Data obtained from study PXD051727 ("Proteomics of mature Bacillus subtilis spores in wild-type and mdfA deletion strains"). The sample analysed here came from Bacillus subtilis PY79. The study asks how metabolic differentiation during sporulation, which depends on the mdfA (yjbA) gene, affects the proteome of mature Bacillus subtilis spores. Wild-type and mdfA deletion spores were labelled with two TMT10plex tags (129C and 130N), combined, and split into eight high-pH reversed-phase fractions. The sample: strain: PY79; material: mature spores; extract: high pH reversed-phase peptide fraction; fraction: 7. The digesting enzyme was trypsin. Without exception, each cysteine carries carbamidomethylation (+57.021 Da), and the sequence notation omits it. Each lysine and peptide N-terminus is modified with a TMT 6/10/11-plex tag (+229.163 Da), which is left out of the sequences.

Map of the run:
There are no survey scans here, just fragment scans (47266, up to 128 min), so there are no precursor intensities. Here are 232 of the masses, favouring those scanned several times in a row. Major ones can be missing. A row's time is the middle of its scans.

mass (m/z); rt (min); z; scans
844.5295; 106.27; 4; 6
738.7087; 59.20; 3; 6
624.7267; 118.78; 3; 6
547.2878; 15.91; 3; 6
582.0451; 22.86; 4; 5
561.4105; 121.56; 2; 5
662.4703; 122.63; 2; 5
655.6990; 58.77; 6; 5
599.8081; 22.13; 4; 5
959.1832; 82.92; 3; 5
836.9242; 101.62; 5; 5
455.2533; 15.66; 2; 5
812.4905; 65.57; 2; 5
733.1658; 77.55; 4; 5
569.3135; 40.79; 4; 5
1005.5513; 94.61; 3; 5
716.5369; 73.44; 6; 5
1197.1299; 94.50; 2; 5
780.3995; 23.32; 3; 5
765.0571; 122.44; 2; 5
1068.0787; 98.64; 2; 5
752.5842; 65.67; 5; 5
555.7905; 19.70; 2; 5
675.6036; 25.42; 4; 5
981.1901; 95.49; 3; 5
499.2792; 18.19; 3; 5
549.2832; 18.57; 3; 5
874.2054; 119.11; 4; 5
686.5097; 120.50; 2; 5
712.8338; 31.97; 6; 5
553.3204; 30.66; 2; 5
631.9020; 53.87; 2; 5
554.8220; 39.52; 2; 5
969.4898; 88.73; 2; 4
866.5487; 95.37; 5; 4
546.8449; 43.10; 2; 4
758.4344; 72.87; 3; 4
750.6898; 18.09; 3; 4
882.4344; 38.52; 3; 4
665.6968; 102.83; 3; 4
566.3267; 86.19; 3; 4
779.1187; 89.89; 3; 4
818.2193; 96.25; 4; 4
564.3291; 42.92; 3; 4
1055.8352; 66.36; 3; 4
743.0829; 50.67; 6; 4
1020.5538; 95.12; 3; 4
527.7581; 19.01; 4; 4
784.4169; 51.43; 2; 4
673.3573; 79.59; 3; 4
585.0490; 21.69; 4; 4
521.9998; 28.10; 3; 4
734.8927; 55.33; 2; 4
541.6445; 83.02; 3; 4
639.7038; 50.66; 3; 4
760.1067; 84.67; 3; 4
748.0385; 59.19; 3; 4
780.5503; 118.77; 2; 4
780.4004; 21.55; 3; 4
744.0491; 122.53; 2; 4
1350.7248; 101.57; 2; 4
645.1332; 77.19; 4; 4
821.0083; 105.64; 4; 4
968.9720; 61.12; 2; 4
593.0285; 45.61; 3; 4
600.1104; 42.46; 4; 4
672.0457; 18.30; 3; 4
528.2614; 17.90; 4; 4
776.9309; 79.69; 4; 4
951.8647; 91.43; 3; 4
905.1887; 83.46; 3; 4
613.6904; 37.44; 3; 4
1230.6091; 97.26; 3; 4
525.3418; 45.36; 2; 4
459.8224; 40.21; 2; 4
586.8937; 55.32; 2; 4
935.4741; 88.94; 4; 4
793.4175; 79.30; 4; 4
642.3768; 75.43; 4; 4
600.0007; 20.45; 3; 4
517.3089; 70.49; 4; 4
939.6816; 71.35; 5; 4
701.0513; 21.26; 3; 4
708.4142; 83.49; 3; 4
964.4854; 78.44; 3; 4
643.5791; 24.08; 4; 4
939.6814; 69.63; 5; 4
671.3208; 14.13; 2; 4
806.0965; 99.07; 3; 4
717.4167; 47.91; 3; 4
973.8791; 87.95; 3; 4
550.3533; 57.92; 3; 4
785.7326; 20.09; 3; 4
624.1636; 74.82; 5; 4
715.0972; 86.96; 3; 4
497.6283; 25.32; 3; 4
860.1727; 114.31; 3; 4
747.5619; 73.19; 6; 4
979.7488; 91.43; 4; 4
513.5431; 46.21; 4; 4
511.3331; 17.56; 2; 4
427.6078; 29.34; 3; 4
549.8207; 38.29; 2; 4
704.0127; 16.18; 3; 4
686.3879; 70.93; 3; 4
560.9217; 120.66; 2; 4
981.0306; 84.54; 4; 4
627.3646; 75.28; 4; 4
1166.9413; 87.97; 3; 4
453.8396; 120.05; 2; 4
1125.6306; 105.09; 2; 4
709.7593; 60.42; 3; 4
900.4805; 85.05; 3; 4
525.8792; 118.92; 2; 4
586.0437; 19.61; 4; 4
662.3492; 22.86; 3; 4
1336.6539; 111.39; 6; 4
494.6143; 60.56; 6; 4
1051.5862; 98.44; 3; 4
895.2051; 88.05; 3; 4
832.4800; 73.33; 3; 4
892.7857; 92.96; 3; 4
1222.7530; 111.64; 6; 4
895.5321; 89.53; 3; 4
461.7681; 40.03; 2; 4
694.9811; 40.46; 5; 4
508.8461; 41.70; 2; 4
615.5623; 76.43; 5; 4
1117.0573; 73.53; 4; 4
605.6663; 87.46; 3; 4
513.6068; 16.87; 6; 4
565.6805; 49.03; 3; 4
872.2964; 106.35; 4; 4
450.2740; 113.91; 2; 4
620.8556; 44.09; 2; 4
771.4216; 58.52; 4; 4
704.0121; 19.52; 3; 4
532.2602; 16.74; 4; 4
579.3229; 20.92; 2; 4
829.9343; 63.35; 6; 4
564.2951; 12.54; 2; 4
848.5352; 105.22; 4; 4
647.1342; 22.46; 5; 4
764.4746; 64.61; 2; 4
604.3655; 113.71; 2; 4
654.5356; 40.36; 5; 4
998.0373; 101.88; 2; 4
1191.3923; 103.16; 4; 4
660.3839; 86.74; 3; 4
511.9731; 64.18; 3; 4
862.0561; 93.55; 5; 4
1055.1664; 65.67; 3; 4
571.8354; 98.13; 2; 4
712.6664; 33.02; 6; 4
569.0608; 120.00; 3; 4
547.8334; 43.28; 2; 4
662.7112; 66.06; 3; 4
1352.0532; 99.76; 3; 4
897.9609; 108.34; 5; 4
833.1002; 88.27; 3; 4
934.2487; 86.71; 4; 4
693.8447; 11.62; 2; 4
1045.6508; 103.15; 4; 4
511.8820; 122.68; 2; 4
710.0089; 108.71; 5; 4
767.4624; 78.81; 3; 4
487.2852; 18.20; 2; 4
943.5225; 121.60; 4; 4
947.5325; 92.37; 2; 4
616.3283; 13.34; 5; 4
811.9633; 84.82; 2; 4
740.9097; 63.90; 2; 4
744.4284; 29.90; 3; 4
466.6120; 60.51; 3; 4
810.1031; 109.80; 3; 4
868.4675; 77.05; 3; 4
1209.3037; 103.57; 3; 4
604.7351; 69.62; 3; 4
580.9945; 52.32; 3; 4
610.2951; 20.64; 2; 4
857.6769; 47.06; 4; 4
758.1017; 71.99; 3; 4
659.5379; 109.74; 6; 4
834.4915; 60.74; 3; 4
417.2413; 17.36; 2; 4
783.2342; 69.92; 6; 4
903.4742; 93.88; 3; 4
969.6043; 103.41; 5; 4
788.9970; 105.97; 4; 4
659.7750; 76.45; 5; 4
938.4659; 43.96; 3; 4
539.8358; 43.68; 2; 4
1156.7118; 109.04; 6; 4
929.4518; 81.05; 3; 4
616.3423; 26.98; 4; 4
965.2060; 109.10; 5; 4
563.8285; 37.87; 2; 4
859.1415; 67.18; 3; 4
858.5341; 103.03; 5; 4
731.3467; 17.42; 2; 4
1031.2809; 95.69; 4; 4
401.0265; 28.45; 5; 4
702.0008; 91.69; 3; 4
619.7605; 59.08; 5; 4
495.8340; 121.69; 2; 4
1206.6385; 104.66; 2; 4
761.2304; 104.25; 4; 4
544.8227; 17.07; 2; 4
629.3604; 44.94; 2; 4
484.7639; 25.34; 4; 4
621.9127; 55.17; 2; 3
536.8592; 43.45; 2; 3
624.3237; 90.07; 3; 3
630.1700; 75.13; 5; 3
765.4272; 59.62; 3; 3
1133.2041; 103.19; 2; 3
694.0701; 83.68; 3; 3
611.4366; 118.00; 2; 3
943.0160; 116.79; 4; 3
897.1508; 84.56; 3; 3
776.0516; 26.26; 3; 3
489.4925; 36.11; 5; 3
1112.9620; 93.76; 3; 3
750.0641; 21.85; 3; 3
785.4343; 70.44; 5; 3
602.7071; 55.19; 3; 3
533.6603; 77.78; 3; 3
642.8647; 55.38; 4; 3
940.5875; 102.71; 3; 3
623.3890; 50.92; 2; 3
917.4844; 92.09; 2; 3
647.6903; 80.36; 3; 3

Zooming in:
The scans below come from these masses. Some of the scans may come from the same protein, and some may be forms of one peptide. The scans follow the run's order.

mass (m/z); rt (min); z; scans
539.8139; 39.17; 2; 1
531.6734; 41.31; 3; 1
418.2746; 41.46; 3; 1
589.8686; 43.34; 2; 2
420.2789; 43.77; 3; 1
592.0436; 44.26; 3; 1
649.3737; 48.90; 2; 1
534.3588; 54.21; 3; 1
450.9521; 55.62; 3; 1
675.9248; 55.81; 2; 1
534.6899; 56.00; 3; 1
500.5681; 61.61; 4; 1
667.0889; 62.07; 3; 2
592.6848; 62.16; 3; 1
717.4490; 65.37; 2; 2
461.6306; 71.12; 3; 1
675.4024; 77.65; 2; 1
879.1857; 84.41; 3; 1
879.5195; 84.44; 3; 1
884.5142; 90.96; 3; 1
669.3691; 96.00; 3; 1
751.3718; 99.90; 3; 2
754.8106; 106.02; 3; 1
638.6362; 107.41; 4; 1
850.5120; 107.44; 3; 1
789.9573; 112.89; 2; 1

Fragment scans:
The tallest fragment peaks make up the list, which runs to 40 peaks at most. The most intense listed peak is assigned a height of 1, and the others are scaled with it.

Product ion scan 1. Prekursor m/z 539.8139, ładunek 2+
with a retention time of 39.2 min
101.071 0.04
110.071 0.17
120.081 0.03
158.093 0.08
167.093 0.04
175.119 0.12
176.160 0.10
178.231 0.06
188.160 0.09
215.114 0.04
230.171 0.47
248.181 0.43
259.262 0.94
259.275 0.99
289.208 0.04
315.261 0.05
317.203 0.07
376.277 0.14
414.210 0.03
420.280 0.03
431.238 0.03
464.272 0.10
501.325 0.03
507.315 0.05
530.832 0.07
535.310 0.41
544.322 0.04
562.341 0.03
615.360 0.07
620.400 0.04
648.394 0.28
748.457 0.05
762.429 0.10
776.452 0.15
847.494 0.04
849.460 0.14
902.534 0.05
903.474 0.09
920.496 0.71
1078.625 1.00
Ranking:
1. SFAIQAGR, 99%
Annotated peaks: 175.12 is y1, 431.24 is y4, 544.32 is y5, 615.36 is y6, 762.43 is y7, 317.20 is b1, 464.27 is b2, 535.31 is b3, 648.39 is b4, 776.45 is b5, 847.49 is b6, 158.09 is y1-NH3, 215.11 is y2-NH3, 414.21 is y4-NH3, 289.21 is a1, 507.32 is a3, 620.40 is a4, 748.46 is a5, 1078.63 is p, 101.07 is imm(Q), 120.08 is imm(F), 230.17 is intact tag

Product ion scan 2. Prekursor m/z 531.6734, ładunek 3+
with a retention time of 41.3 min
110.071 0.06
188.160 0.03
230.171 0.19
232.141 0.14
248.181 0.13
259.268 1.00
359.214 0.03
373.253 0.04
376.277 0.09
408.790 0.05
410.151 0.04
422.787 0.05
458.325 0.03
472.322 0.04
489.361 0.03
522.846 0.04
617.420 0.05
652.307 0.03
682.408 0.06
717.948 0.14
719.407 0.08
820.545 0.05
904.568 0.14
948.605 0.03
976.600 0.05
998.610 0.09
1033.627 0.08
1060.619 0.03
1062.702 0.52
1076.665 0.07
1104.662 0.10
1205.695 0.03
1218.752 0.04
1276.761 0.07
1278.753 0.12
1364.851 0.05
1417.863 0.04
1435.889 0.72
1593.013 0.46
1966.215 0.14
Ranking:
1. GKGFQGAIK, 90%
Annotated peaks: 376.28 is y1, 489.36 is y2, 617.42 is y4, 976.60 is b5, 1033.63 is b6, 1104.66 is b7, 948.61 is a5, 1076.67 is a7, 1593.01 is p, 230.17 is intact tag

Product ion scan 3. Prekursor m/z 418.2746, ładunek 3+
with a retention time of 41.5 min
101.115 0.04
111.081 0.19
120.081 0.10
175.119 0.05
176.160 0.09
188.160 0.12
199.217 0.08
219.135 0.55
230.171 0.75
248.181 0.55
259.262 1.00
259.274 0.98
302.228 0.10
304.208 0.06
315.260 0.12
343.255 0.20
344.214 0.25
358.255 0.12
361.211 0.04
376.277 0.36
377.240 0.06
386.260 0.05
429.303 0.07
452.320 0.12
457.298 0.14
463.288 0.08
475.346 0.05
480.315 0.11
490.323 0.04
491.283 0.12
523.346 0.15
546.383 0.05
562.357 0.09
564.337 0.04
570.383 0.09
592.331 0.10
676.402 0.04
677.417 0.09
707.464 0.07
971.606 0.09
Ranking:
1. NLIHAVK, 90%
Annotated peaks: 376.28 is y1, 475.35 is y2, 546.38 is y3, 344.21 is b1, 457.30 is b2, 570.38 is b3, 429.30 is a2, 230.17 is intact tag

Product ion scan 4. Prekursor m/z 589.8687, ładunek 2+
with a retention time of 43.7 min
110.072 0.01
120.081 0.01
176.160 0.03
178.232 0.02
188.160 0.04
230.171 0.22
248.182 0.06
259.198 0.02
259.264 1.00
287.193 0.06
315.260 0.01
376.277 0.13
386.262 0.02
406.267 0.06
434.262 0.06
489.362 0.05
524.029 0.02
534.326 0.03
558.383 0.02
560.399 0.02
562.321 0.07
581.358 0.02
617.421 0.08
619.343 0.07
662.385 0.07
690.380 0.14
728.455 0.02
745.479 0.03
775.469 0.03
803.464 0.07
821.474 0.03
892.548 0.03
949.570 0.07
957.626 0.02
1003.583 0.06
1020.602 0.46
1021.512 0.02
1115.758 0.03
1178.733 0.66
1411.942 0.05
Compared with scan 2, this peptide measures about 414.28 Da lighter. The peaks in common include that scan's y1, y2 and y4. Moved by the same mass: that scan's b5 to 562.32 (b3 here), b6 to 619.34 (b4 here), b7 to 690.38 (b5 here).
Ranking:
1. GFQGAIK, 99%
Annotated peaks: 376.28 is y1, 489.36 is y2, 560.40 is y3, 617.42 is y4, 745.48 is y5, 892.55 is y6, 287.19 is b1, 434.26 is b2, 562.32 is b3, 619.34 is b4, 690.38 is b5, 803.46 is b6, 728.46 is y5-NH3, 259.20 is a1, 406.27 is a2, 534.33 is a3, 662.39 is a5, 775.47 is a6, 581.36 is p-NH3(2+), 1178.73 is p, 120.08 is imm(F), 230.17 is intact tag

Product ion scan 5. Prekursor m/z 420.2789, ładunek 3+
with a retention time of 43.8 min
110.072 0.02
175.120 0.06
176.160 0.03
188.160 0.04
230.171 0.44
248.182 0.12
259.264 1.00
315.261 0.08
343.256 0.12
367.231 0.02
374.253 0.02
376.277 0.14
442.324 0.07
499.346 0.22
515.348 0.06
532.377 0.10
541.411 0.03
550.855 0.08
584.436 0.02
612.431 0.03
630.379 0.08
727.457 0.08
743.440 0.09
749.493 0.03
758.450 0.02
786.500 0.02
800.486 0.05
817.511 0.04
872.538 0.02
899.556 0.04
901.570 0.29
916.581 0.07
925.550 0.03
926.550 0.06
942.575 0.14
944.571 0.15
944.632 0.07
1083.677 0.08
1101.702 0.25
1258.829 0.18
Ranking:
1. LVGLDRK, 99%
Annotated peaks: 376.28 is y1, 532.38 is y2, 817.51 is y5, 916.58 is y6, 343.26 is b1, 442.32 is b2, 499.35 is b3, 612.43 is b4, 727.46 is b5, 515.35 is y2-NH3, 630.38 is y3-NH3, 800.49 is y5-NH3, 899.56 is y6-NH3, 315.26 is a1, 584.44 is a4, 1258.83 is p, 230.17 is intact tag

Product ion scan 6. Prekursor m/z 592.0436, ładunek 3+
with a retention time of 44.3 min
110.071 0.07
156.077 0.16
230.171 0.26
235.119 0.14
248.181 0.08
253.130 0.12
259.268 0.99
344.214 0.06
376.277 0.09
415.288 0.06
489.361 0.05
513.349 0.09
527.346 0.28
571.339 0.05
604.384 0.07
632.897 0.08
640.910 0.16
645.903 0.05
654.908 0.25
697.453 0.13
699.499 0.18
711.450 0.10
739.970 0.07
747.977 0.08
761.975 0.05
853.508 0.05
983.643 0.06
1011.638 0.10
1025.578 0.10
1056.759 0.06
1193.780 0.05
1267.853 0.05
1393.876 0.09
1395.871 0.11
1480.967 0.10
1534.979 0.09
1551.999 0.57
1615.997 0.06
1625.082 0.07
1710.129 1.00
Ranking:
1. NVQM(+15.99)KPILK, 85%
2. none of these, 15%
Annotated peaks: 376.28 is y1, 489.36 is y2, 699.50 is y4, 1056.76 is y5, 344.21 is b1, 571.34 is b3, 1267.85 is y7-CH4SO, 1011.64 is b5-CH4SO, 415.29 is a2, 230.17 is intact tag

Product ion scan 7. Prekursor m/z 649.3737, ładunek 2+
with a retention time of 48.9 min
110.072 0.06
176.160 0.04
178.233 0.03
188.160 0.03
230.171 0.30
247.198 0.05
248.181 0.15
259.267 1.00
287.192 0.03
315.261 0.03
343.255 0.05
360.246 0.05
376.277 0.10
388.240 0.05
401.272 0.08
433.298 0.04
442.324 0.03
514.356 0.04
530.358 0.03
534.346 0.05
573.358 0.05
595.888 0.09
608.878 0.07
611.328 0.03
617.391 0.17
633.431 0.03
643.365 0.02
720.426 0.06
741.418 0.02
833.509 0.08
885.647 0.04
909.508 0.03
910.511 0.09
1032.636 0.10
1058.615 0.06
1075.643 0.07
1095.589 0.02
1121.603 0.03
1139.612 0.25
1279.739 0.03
Ranking:
1. GTPASFMK with an M+1 precursor, 75%
2. none of these, 25%
Annotated peaks: 376.28 is y1, 741.42 is y4, 909.51 is y6, 287.19 is b1, 388.24 is b2, 643.37 is b5, 360.25 is a2, 230.17 is intact tag, 910.51 is y6+i

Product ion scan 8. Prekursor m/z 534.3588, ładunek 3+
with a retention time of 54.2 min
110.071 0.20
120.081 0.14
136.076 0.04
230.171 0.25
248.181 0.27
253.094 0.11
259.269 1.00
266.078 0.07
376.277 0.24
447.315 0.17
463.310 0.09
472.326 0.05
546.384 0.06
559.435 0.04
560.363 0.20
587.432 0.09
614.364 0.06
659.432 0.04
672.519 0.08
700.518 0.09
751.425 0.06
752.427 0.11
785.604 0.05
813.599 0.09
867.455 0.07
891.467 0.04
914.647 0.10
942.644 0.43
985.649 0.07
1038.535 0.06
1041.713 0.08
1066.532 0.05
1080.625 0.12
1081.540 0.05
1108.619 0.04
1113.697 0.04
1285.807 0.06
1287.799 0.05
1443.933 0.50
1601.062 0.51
Ranking:
1. KLIEVPSK, 99%
Annotated peaks: 376.28 is y1, 463.31 is y2, 560.36 is y3, 659.43 is y4, 587.43 is b1, 700.52 is b2, 813.60 is b3, 942.64 is b4, 1041.71 is b5, 559.44 is a1, 672.52 is a2, 785.60 is a3, 914.65 is a4, 1601.06 is p, 230.17 is intact tag

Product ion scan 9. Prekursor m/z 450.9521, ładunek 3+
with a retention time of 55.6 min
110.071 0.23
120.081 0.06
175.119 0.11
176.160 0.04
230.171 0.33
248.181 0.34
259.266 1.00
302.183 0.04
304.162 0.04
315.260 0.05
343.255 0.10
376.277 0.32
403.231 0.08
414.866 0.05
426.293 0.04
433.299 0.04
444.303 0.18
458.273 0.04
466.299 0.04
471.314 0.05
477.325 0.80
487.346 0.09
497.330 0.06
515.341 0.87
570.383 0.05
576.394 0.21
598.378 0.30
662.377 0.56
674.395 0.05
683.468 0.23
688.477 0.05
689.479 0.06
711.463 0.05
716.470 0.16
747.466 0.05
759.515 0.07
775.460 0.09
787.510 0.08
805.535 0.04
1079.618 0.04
Ranking:
1. LTAM(+15.99)IVTK, 99%
Annotated peaks: 376.28 is y1, 477.33 is y2, 576.39 is y3, 689.48 is y4, 343.26 is b1, 444.30 is b2, 515.34 is b3, 662.38 is b4, 775.46 is b5, 426.29 is b2-H2O, 497.33 is b3-H2O, 598.38 is b4-CH4SO, 711.46 is b5-CH4SO, 315.26 is a1, 487.35 is a3, 747.47 is a5, 230.17 is intact tag

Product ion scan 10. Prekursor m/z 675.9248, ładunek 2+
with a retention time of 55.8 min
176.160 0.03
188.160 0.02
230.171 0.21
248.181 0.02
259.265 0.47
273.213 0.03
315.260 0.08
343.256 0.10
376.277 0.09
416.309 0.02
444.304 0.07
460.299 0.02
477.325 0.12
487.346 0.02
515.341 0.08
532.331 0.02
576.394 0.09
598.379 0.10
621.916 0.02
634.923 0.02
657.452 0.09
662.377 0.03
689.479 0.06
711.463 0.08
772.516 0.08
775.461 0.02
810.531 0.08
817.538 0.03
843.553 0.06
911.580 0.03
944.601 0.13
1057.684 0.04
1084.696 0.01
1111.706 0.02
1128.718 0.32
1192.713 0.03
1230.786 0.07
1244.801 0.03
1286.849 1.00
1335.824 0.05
The same neutral mass as scan 9, in a different charge state and at about the same time. The peaks in common include scan 9's b2, b3, b4, b5, y1, y2, y3 and y4.
Ranking:
1. LTAM(+15.99)IVTK, 99%
Annotated peaks: 376.28 is y1, 477.33 is y2, 576.39 is y3, 689.48 is y4, 343.26 is b1, 444.30 is b2, 515.34 is b3, 662.38 is b4, 775.46 is b5, 460.30 is y2-NH3, 772.52 is y5-CH4SO, 843.55 is y6-CH4SO, 944.60 is y7-CH4SO, 598.38 is b4-CH4SO, 711.46 is b5-CH4SO, 810.53 is b6-CH4SO, 911.58 is b7-CH4SO, 315.26 is a1, 416.31 is a2, 487.35 is a3, 230.17 is intact tag

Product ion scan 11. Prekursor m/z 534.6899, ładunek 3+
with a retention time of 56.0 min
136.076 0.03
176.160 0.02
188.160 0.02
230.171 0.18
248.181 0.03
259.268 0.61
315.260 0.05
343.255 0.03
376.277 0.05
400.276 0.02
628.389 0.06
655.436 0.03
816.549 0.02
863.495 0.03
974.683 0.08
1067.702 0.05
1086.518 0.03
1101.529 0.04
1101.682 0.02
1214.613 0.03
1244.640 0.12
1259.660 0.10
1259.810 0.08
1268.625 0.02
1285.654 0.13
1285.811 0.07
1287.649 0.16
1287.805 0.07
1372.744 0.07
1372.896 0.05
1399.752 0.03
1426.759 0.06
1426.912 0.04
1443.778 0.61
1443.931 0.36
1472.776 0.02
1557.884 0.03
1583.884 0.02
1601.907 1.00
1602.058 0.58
Ranking:
1. IGLDQIKK, 90%
Annotated peaks: 376.28 is y1, 974.68 is y4, 1259.81 is y7, 343.26 is b1, 400.28 is b2, 628.39 is b4, 315.26 is a1, 1602.06 is p, 230.17 is intact tag

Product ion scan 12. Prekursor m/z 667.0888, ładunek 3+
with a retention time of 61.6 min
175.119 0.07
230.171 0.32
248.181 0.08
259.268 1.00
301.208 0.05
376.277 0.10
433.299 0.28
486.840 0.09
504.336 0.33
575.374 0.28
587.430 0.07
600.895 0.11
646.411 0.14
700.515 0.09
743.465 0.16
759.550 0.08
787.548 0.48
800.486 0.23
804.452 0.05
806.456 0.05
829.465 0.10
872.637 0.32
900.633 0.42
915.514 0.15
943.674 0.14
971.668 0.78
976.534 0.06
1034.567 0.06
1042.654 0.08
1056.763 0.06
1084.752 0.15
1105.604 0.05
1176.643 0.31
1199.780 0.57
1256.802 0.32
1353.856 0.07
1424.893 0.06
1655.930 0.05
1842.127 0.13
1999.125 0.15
Ranking:
1. KLSIAIDGPAAAGK, 99%
Annotated peaks: 376.28 is y1, 433.30 is y2, 504.34 is y3, 575.37 is y4, 646.41 is y5, 743.47 is y6, 800.49 is y7, 915.51 is y8, 587.43 is b1, 700.52 is b2, 787.55 is b3, 900.63 is b4, 971.67 is b5, 1084.75 is b6, 1199.78 is b7, 1256.80 is b8, 1353.86 is b9, 1424.89 is b10, 759.55 is a3, 872.64 is a4, 943.67 is a5, 1056.76 is a6, 230.17 is intact tag

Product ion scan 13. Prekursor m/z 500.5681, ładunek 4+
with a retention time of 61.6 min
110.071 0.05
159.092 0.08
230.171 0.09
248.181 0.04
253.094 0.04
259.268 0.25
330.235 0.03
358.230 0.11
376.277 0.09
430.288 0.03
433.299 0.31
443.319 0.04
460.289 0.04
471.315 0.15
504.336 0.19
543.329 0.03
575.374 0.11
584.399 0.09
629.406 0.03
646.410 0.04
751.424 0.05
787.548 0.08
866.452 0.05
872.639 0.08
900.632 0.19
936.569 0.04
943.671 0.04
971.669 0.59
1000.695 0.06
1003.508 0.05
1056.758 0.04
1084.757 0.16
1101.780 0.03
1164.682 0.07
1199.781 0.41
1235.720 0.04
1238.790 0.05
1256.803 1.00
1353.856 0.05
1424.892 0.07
Same neutral mass as scan 12, at another charge and at about the same time. Recurring here: that scan's b8, b9, b10, y1, y2, y3, y4 and y5.
Ranking:
1. KLSIAIDGPAAAGK, 99%
Annotated peaks: 376.28 is y1, 433.30 is y2, 504.34 is y3, 575.37 is y4, 646.41 is y5, 787.55 is b3, 900.63 is b4, 971.67 is b5, 1084.76 is b6, 1199.78 is b7, 1256.80 is b8, 1353.86 is b9, 1424.89 is b10, 1238.79 is b8-H2O, 872.64 is a4, 943.67 is a5, 1056.76 is a6, 230.17 is intact tag

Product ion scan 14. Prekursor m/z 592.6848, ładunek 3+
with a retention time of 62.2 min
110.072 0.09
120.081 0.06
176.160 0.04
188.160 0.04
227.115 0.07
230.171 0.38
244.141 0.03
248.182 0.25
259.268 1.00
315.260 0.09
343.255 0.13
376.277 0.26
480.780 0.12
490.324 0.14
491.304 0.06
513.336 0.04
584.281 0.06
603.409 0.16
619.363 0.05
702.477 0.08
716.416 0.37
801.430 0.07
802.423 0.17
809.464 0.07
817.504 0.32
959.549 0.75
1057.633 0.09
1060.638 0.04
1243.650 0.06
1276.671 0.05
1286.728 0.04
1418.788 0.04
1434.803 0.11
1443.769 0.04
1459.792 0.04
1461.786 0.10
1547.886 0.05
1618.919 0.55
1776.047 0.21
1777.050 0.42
Ranking:
1. LFLVDSRPQDK, 99%
Annotated peaks: 376.28 is y1, 491.30 is y2, 619.36 is y3, 716.42 is y4, 959.55 is y6, 1286.73 is y9, 343.26 is b1, 490.32 is b2, 603.41 is b3, 702.48 is b4, 817.50 is b5, 1060.64 is b7, 315.26 is a1, 1776.05 is p, 120.08 is imm(F), 230.17 is intact tag, 1777.05 is p+i

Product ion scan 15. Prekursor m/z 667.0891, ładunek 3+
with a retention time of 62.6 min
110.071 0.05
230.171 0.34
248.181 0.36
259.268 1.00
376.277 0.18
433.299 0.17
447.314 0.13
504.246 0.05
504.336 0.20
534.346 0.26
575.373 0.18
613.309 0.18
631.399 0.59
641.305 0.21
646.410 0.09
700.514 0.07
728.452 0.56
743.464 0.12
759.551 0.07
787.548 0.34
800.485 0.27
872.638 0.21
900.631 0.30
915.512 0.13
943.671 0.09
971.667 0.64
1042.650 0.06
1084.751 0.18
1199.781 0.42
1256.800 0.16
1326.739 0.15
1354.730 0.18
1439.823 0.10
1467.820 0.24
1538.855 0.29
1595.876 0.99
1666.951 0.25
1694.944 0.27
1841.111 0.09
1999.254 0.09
Same precursor as scan 12. Shared peaks include that scan's y1, y2, y3, y4, y5, y6, y7 and y8.
Ranking:
1. KLSIAIDGPAAAGK, 99%
Annotated peaks: 376.28 is y1, 433.30 is y2, 504.34 is y3, 575.37 is y4, 646.41 is y5, 743.46 is y6, 800.49 is y7, 915.51 is y8, 700.51 is b2, 787.55 is b3, 900.63 is b4, 971.67 is b5, 1084.75 is b6, 1199.78 is b7, 1256.80 is b8, 759.55 is a3, 872.64 is a4, 943.67 is a5, 1999.25 is p, 230.17 is intact tag

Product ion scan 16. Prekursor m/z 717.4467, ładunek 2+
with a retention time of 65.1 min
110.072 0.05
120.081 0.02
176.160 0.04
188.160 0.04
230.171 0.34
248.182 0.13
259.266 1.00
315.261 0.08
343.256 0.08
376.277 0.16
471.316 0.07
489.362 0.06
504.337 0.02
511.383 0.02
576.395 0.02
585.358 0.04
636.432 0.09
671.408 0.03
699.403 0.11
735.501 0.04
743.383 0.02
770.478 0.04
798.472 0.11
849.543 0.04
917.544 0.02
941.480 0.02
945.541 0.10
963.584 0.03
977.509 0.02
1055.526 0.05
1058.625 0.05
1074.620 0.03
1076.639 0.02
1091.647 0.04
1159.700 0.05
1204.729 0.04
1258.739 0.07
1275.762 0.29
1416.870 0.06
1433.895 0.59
Ranking:
1. LQNNVFLK, 99%
Annotated peaks: 376.28 is y1, 489.36 is y2, 636.43 is y3, 735.50 is y4, 849.54 is y5, 963.58 is y6, 1091.65 is y7, 343.26 is b1, 471.32 is b2, 585.36 is b3, 699.40 is b4, 798.47 is b5, 945.54 is b6, 1058.63 is b7, 1074.62 is y7-NH3, 315.26 is a1, 671.41 is a4, 770.48 is a5, 917.54 is a6, 1433.90 is p, 120.08 is imm(F), 230.17 is intact tag

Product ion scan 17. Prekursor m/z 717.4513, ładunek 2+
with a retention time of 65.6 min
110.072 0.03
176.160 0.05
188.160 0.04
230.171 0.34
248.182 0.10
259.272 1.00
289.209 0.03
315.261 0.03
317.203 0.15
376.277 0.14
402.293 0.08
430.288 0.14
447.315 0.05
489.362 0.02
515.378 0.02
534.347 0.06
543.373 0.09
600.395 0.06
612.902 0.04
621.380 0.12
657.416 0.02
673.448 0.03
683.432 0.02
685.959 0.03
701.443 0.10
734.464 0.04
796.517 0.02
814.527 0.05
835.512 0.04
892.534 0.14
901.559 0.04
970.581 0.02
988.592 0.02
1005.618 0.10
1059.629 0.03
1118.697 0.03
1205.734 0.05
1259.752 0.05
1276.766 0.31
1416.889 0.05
Ranking:
1. LQNNVFLK, 90%
Annotated peaks: 376.28 is y1, 489.36 is y2, 315.26 is a1, 230.17 is intact tag

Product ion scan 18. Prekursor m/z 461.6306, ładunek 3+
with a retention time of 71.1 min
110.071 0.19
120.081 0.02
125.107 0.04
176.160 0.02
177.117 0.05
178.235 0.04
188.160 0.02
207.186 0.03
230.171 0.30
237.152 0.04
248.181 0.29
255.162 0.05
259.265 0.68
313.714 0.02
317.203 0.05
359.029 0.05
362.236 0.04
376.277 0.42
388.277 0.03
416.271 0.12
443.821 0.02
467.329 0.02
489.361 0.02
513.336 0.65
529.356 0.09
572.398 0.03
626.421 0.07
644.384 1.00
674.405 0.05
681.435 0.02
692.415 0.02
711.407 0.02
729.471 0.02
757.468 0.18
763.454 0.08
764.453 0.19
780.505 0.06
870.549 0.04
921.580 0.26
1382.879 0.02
Ranking:
1. SVLDILHK, 99%
Annotated peaks: 376.28 is y1, 513.34 is y2, 626.42 is y3, 313.71 is y3(2+), 317.20 is b1, 416.27 is b2, 529.36 is b3, 644.38 is b4, 757.47 is b5, 870.55 is b6, 388.28 is a2, 729.47 is a5, 1382.88 is p, 110.07 is imm(H), 230.17 is intact tag

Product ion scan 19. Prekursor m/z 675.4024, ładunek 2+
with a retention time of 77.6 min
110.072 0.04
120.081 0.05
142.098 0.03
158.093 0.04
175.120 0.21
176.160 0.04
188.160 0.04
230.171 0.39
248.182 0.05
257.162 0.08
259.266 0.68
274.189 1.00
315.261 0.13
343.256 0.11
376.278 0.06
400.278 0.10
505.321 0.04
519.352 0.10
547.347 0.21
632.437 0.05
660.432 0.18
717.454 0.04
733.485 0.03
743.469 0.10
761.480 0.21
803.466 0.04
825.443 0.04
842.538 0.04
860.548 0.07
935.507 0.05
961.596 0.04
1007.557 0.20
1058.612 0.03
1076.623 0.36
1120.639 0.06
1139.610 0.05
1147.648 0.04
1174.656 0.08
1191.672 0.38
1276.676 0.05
Ranking:
1. IGFLTVTDVR, 99%
Annotated peaks: 175.12 is y1, 274.19 is y2, 803.47 is y7, 1007.56 is y9, 343.26 is b1, 400.28 is b2, 547.35 is b3, 660.43 is b4, 761.48 is b5, 860.55 is b6, 961.60 is b7, 1076.62 is b8, 158.09 is y1-NH3, 257.16 is y2-NH3, 743.47 is b5-H2O, 842.54 is b6-H2O, 1058.61 is b8-H2O, 315.26 is a1, 519.35 is a3, 632.44 is a4, 733.49 is a5, 120.08 is imm(F), 230.17 is intact tag

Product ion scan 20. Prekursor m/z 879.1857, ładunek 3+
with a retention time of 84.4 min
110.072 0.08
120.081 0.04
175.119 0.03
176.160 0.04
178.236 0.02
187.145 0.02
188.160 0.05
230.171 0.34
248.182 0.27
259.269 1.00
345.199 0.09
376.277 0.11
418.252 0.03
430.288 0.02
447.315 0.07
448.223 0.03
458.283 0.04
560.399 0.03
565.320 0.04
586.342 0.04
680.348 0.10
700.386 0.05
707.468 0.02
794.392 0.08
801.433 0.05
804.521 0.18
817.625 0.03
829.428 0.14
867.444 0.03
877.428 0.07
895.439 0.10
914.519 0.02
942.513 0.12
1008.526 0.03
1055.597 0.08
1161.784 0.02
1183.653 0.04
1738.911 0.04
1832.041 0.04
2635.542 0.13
Ranking:
1. DLQNELIQQYKPFIAK, 99%
Annotated peaks: 376.28 is y1, 447.32 is y2, 560.40 is y3, 707.47 is y4, 804.52 is y5, 1161.78 is y6, 345.20 is b1, 458.28 is b2, 586.34 is b3, 700.39 is b4, 829.43 is b5, 942.51 is b6, 1055.60 is b7, 1183.65 is b8, 1832.04 is b11, 430.29 is a2, 801.43 is a5, 914.52 is a6, 2635.54 is p, 120.08 is imm(F), 230.17 is intact tag

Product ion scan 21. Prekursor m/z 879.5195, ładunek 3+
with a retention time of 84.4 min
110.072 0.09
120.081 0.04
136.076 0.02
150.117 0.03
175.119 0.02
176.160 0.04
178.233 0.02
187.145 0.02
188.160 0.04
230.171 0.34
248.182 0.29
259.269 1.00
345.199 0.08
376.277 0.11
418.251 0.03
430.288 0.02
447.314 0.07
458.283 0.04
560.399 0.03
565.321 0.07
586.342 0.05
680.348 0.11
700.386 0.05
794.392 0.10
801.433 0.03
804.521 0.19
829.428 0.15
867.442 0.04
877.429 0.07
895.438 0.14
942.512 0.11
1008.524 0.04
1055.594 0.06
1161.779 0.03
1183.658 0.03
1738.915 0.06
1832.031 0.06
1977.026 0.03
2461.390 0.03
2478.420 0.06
Ranking:
1. DLQNELIQQYKPFIAK with an M+1 precursor, 99%
Annotated peaks: 376.28 is y1, 447.31 is y2, 560.40 is y3, 804.52 is y5, 1161.78 is y6, 345.20 is b1, 458.28 is b2, 586.34 is b3, 700.39 is b4, 829.43 is b5, 942.51 is b6, 1055.59 is b7, 1183.66 is b8, 1832.03 is b11, 430.29 is a2, 801.43 is a5, 120.08 is imm(F), 136.08 is imm(Y), 230.17 is intact tag

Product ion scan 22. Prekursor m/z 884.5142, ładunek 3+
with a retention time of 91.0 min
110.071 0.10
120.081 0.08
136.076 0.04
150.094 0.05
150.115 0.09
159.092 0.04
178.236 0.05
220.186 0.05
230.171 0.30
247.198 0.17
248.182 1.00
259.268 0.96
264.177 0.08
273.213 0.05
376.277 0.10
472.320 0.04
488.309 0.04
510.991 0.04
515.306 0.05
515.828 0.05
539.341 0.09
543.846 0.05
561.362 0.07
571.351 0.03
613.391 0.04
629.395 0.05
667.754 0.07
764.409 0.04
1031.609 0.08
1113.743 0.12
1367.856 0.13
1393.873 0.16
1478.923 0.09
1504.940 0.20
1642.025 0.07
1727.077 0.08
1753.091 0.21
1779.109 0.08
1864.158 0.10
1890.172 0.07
Ranking:
1. KVASVIGIAADYNTDLWK, 60%
2. none of these, 40%
Annotated peaks: 376.28 is y1, 472.32 is b5(2+), 1113.74 is b7, 136.08 is imm(Y), 159.09 is imm(W), 230.17 is intact tag

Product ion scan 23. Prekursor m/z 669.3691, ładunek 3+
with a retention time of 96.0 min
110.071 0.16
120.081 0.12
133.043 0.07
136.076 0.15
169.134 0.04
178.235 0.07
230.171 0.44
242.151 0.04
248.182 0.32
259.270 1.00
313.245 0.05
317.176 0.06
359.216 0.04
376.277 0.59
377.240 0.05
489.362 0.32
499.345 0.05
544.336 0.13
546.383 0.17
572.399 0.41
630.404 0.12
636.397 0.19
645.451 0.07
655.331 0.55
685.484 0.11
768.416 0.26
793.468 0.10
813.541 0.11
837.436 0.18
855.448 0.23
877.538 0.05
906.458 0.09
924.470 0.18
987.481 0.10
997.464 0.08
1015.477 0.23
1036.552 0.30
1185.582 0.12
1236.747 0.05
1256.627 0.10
Ranking:
1. FYDLSCLGAIM(+15.99)IK with an M+1 precursor, 99%
Annotated peaks: 376.28 is y1, 489.36 is y2, 636.40 is y3, 877.54 is y6, 377.24 is b1, 655.33 is b3, 768.42 is b4, 855.45 is b5, 1015.48 is b6, 1185.58 is b8, 1256.63 is b9, 572.40 is y3-CH4SO, 685.48 is y4-CH4SO, 813.54 is y6-CH4SO, 837.44 is b5-H2O, 997.46 is b6-H2O, 987.48 is a6, 242.15 is int. LGA, 120.08 is imm(F), 133.04 is imm(C(cam)), 136.08 is imm(Y), 230.17 is intact tag

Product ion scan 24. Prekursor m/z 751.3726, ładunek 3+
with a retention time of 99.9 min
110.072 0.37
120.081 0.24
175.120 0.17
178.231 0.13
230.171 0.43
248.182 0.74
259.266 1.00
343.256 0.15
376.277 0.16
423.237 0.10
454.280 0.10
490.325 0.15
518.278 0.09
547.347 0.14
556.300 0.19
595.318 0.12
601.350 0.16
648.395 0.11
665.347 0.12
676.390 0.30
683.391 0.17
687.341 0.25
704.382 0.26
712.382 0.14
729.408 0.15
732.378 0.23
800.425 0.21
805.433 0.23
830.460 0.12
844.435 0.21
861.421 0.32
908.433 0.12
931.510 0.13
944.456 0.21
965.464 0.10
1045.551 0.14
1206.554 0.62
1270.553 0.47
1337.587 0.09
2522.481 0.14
Ranking:
1. LFGEECNQNTFFLTFR, 99%
Annotated peaks: 175.12 is y1, 423.24 is y3, 683.39 is y5, 830.46 is y6, 931.51 is y7, 1045.55 is y8, 343.26 is b1, 490.33 is b2, 547.35 is b3, 676.39 is b4, 805.43 is b5, 965.46 is b6, 648.40 is a4, 120.08 is imm(F), 230.17 is intact tag

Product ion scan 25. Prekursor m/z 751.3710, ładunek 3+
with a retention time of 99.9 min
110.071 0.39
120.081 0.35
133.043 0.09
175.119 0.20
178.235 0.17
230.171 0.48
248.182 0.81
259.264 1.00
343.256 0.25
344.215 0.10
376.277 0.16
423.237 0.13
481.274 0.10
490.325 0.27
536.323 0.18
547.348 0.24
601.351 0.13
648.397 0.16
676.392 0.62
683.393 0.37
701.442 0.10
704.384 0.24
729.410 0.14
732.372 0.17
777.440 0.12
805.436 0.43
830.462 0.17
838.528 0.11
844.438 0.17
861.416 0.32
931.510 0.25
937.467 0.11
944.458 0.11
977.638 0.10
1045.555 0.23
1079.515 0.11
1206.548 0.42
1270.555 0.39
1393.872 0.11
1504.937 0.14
The same precursor as scan 24 and at about the same time. Shared peaks include scan 24's b4, b5, y1, y3, y5, y6, y7 and y8.
Ranking:
1. LFGEECNQNTFFLTFR, 99%
Annotated peaks: 175.12 is y1, 423.24 is y3, 536.32 is y4, 683.39 is y5, 830.46 is y6, 931.51 is y7, 1045.56 is y8, 343.26 is b1, 490.33 is b2, 547.35 is b3, 676.39 is b4, 805.44 is b5, 1079.52 is b7, 648.40 is a4, 777.44 is a5, 120.08 is imm(F), 133.04 is imm(C(cam)), 230.17 is intact tag

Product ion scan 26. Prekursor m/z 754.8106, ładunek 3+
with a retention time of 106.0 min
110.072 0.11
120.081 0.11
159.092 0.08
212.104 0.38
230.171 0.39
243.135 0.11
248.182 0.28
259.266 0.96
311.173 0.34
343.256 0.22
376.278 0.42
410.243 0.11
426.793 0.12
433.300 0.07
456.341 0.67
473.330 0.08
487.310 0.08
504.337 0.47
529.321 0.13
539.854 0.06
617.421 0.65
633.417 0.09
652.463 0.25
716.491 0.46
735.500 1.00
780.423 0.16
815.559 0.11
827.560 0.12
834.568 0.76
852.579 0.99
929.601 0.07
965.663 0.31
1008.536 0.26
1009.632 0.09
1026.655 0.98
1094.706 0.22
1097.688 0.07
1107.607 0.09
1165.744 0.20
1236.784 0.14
Ranking:
1. LIPVTVIEAAPNVVLQK, 99%
Annotated peaks: 376.28 is y1, 504.34 is y2, 617.42 is y3, 716.49 is y4, 815.56 is y5, 929.60 is y6, 1026.66 is y7, 1097.69 is y8, 343.26 is b1, 456.34 is b2, 652.46 is b4, 852.58 is b6, 965.66 is b7, 1094.71 is b8, 1165.74 is b9, 1236.78 is b10, 487.31 is y2-NH3, 1009.63 is y7-NH3, 735.50 is b5-H2O, 834.57 is b6-H2O, 212.10 is int. PN, 243.14 is int. IE, 311.17 is int. PNV, 410.24 is int. PNVV, 230.17 is intact tag

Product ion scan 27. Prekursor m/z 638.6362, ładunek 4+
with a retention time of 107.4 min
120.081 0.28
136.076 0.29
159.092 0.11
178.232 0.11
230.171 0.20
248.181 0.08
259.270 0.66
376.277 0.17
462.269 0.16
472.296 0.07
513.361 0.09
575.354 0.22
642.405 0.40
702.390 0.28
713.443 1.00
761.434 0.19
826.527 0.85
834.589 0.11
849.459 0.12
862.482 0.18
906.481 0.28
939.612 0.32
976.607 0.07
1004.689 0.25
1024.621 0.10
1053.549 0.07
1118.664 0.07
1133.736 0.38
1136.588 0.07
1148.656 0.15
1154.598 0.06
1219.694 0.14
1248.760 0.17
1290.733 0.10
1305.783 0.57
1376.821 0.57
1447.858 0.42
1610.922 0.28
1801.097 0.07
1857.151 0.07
Ranking:
1. AIVEALLYAAGDEGLTKK with an M+2 precursor, 99%
Annotated peaks: 376.28 is y1, 834.59 is y3, 1004.69 is y5, 1133.74 is y6, 1248.76 is y7, 1305.78 is y8, 1376.82 is y9, 1447.86 is y10, 1610.92 is y11, 513.36 is b3, 642.41 is b4, 713.44 is b5, 826.53 is b6, 939.61 is b7, 136.08 is imm(Y), 230.17 is intact tag

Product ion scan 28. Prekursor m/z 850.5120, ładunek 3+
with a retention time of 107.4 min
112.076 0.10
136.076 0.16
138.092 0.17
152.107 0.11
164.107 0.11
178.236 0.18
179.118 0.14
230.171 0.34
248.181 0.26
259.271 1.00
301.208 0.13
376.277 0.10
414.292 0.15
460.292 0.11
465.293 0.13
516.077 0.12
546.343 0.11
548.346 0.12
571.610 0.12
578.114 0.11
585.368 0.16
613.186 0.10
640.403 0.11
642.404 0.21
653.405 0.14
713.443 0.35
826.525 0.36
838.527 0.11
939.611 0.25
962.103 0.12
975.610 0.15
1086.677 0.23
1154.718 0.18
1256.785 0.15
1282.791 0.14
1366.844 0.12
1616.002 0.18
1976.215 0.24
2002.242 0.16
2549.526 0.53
Ranking:
1. AIVEALLYAAGDEGLTKK, 90%
Annotated peaks: 376.28 is y1, 301.21 is b1, 414.29 is b2, 642.40 is b4, 713.44 is b5, 826.53 is b6, 939.61 is b7, 2549.53 is p, 136.08 is imm(Y), 230.17 is intact tag

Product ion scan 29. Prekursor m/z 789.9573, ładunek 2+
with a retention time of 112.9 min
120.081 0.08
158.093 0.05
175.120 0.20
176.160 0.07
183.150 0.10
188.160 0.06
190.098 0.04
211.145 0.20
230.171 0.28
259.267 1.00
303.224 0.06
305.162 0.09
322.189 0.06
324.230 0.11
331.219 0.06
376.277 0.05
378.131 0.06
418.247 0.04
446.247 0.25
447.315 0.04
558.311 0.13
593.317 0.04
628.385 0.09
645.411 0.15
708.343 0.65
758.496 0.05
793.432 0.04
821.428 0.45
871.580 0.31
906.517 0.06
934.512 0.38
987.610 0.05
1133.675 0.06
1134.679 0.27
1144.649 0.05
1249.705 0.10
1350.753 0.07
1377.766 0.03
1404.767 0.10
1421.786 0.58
Ranking:
1. TDFDLLPLIFR, 99%
Annotated peaks: 175.12 is y1, 322.19 is y2, 645.41 is y5, 758.50 is y6, 871.58 is y7, 1133.68 is y9, 331.22 is b1, 446.25 is b2, 593.32 is b3, 708.34 is b4, 821.43 is b5, 934.51 is b6, 1144.65 is b8, 158.09 is y1-NH3, 305.16 is y2-NH3, 628.39 is y5-NH3, 303.22 is a1, 793.43 is a5, 906.52 is a6, 183.15 is int. LP-CO, 211.15 is int. LP, 324.23 is int. LLP, 378.13 is int. DFD, 120.08 is imm(F), 230.17 is intact tag

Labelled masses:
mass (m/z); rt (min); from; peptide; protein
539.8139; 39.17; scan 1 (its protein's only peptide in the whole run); SFAIQAGR; rny (rests on one peptide)
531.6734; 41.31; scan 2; GKGFQGAIK; rplC
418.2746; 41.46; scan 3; NLIHAVK; tagE
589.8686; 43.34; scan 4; GFQGAIK; rplC
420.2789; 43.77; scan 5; LVGLDRK; tagE
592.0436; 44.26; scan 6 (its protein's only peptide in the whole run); NVQM(+15.99)KPILK; ylxW (rests on one peptide)
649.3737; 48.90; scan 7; GTPASFMK with an M+1 precursor (uncertain); -
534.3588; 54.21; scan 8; KLIEVPSK; scpB
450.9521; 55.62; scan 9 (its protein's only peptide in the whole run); LTAM(+15.99)IVTK; yitT (rests on one peptide)
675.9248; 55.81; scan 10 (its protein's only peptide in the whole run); LTAM(+15.99)IVTK; yitT (rests on one peptide)
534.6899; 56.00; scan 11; IGLDQIKK; tagE
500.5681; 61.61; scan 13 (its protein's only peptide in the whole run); KLSIAIDGPAAAGK; cmk (rests on one peptide)
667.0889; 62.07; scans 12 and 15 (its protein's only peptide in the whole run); KLSIAIDGPAAAGK; cmk (rests on one peptide)
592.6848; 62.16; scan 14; LFLVDSRPQDK; tagE
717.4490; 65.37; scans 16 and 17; LQNNVFLK; tagE
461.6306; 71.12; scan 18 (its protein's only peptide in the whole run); SVLDILHK; aroD (rests on one peptide)
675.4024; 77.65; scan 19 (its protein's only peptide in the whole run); IGFLTVTDVR; rbfA (rests on one peptide)
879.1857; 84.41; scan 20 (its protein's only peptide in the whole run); DLQNELIQQYKPFIAK; sigI (rests on one peptide)
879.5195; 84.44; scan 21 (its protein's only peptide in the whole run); DLQNELIQQYKPFIAK with an M+1 precursor; sigI (rests on one peptide)
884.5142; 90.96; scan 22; KVASVIGIAADYNTDLWK (uncertain); nos, if the peptide is right
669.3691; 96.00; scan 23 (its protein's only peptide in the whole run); FYDLSCLGAIM(+15.99)IK with an M+1 precursor; pyrD (rests on one peptide)
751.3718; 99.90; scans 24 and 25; LFGEECNQNTFFLTFR; tagE
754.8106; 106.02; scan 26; LIPVTVIEAAPNVVLQK; rplC
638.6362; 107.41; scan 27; AIVEALLYAAGDEGLTKK with an M+2 precursor; scpB
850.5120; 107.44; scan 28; AIVEALLYAAGDEGLTKK; scpB
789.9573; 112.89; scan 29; TDFDLLPLIFR; nos

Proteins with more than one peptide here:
- Scans 2, 4 and 26: 3 peptides of Large ribosomal subunit protein uL3 (rplC, P42920). These scans cover residues 22-38 and 116-124 of its 209 residues.
- Scans 3, 5, 11, 14, 16, 17, 24 and 25: 6 peptides of Poly(glycerol-phosphate) alpha-glucosyltransferase (tagE, P13484). These scans cover residues 43-58, 105-112, 248-258, 361-367, 402-409 and 572-578 of its 673 residues.
- Scans 8, 27 and 28: 2 peptides of Segregation and condensation protein B (scpB, P35155). These scans cover residues 10-27 and 81-88 of its 197 residues.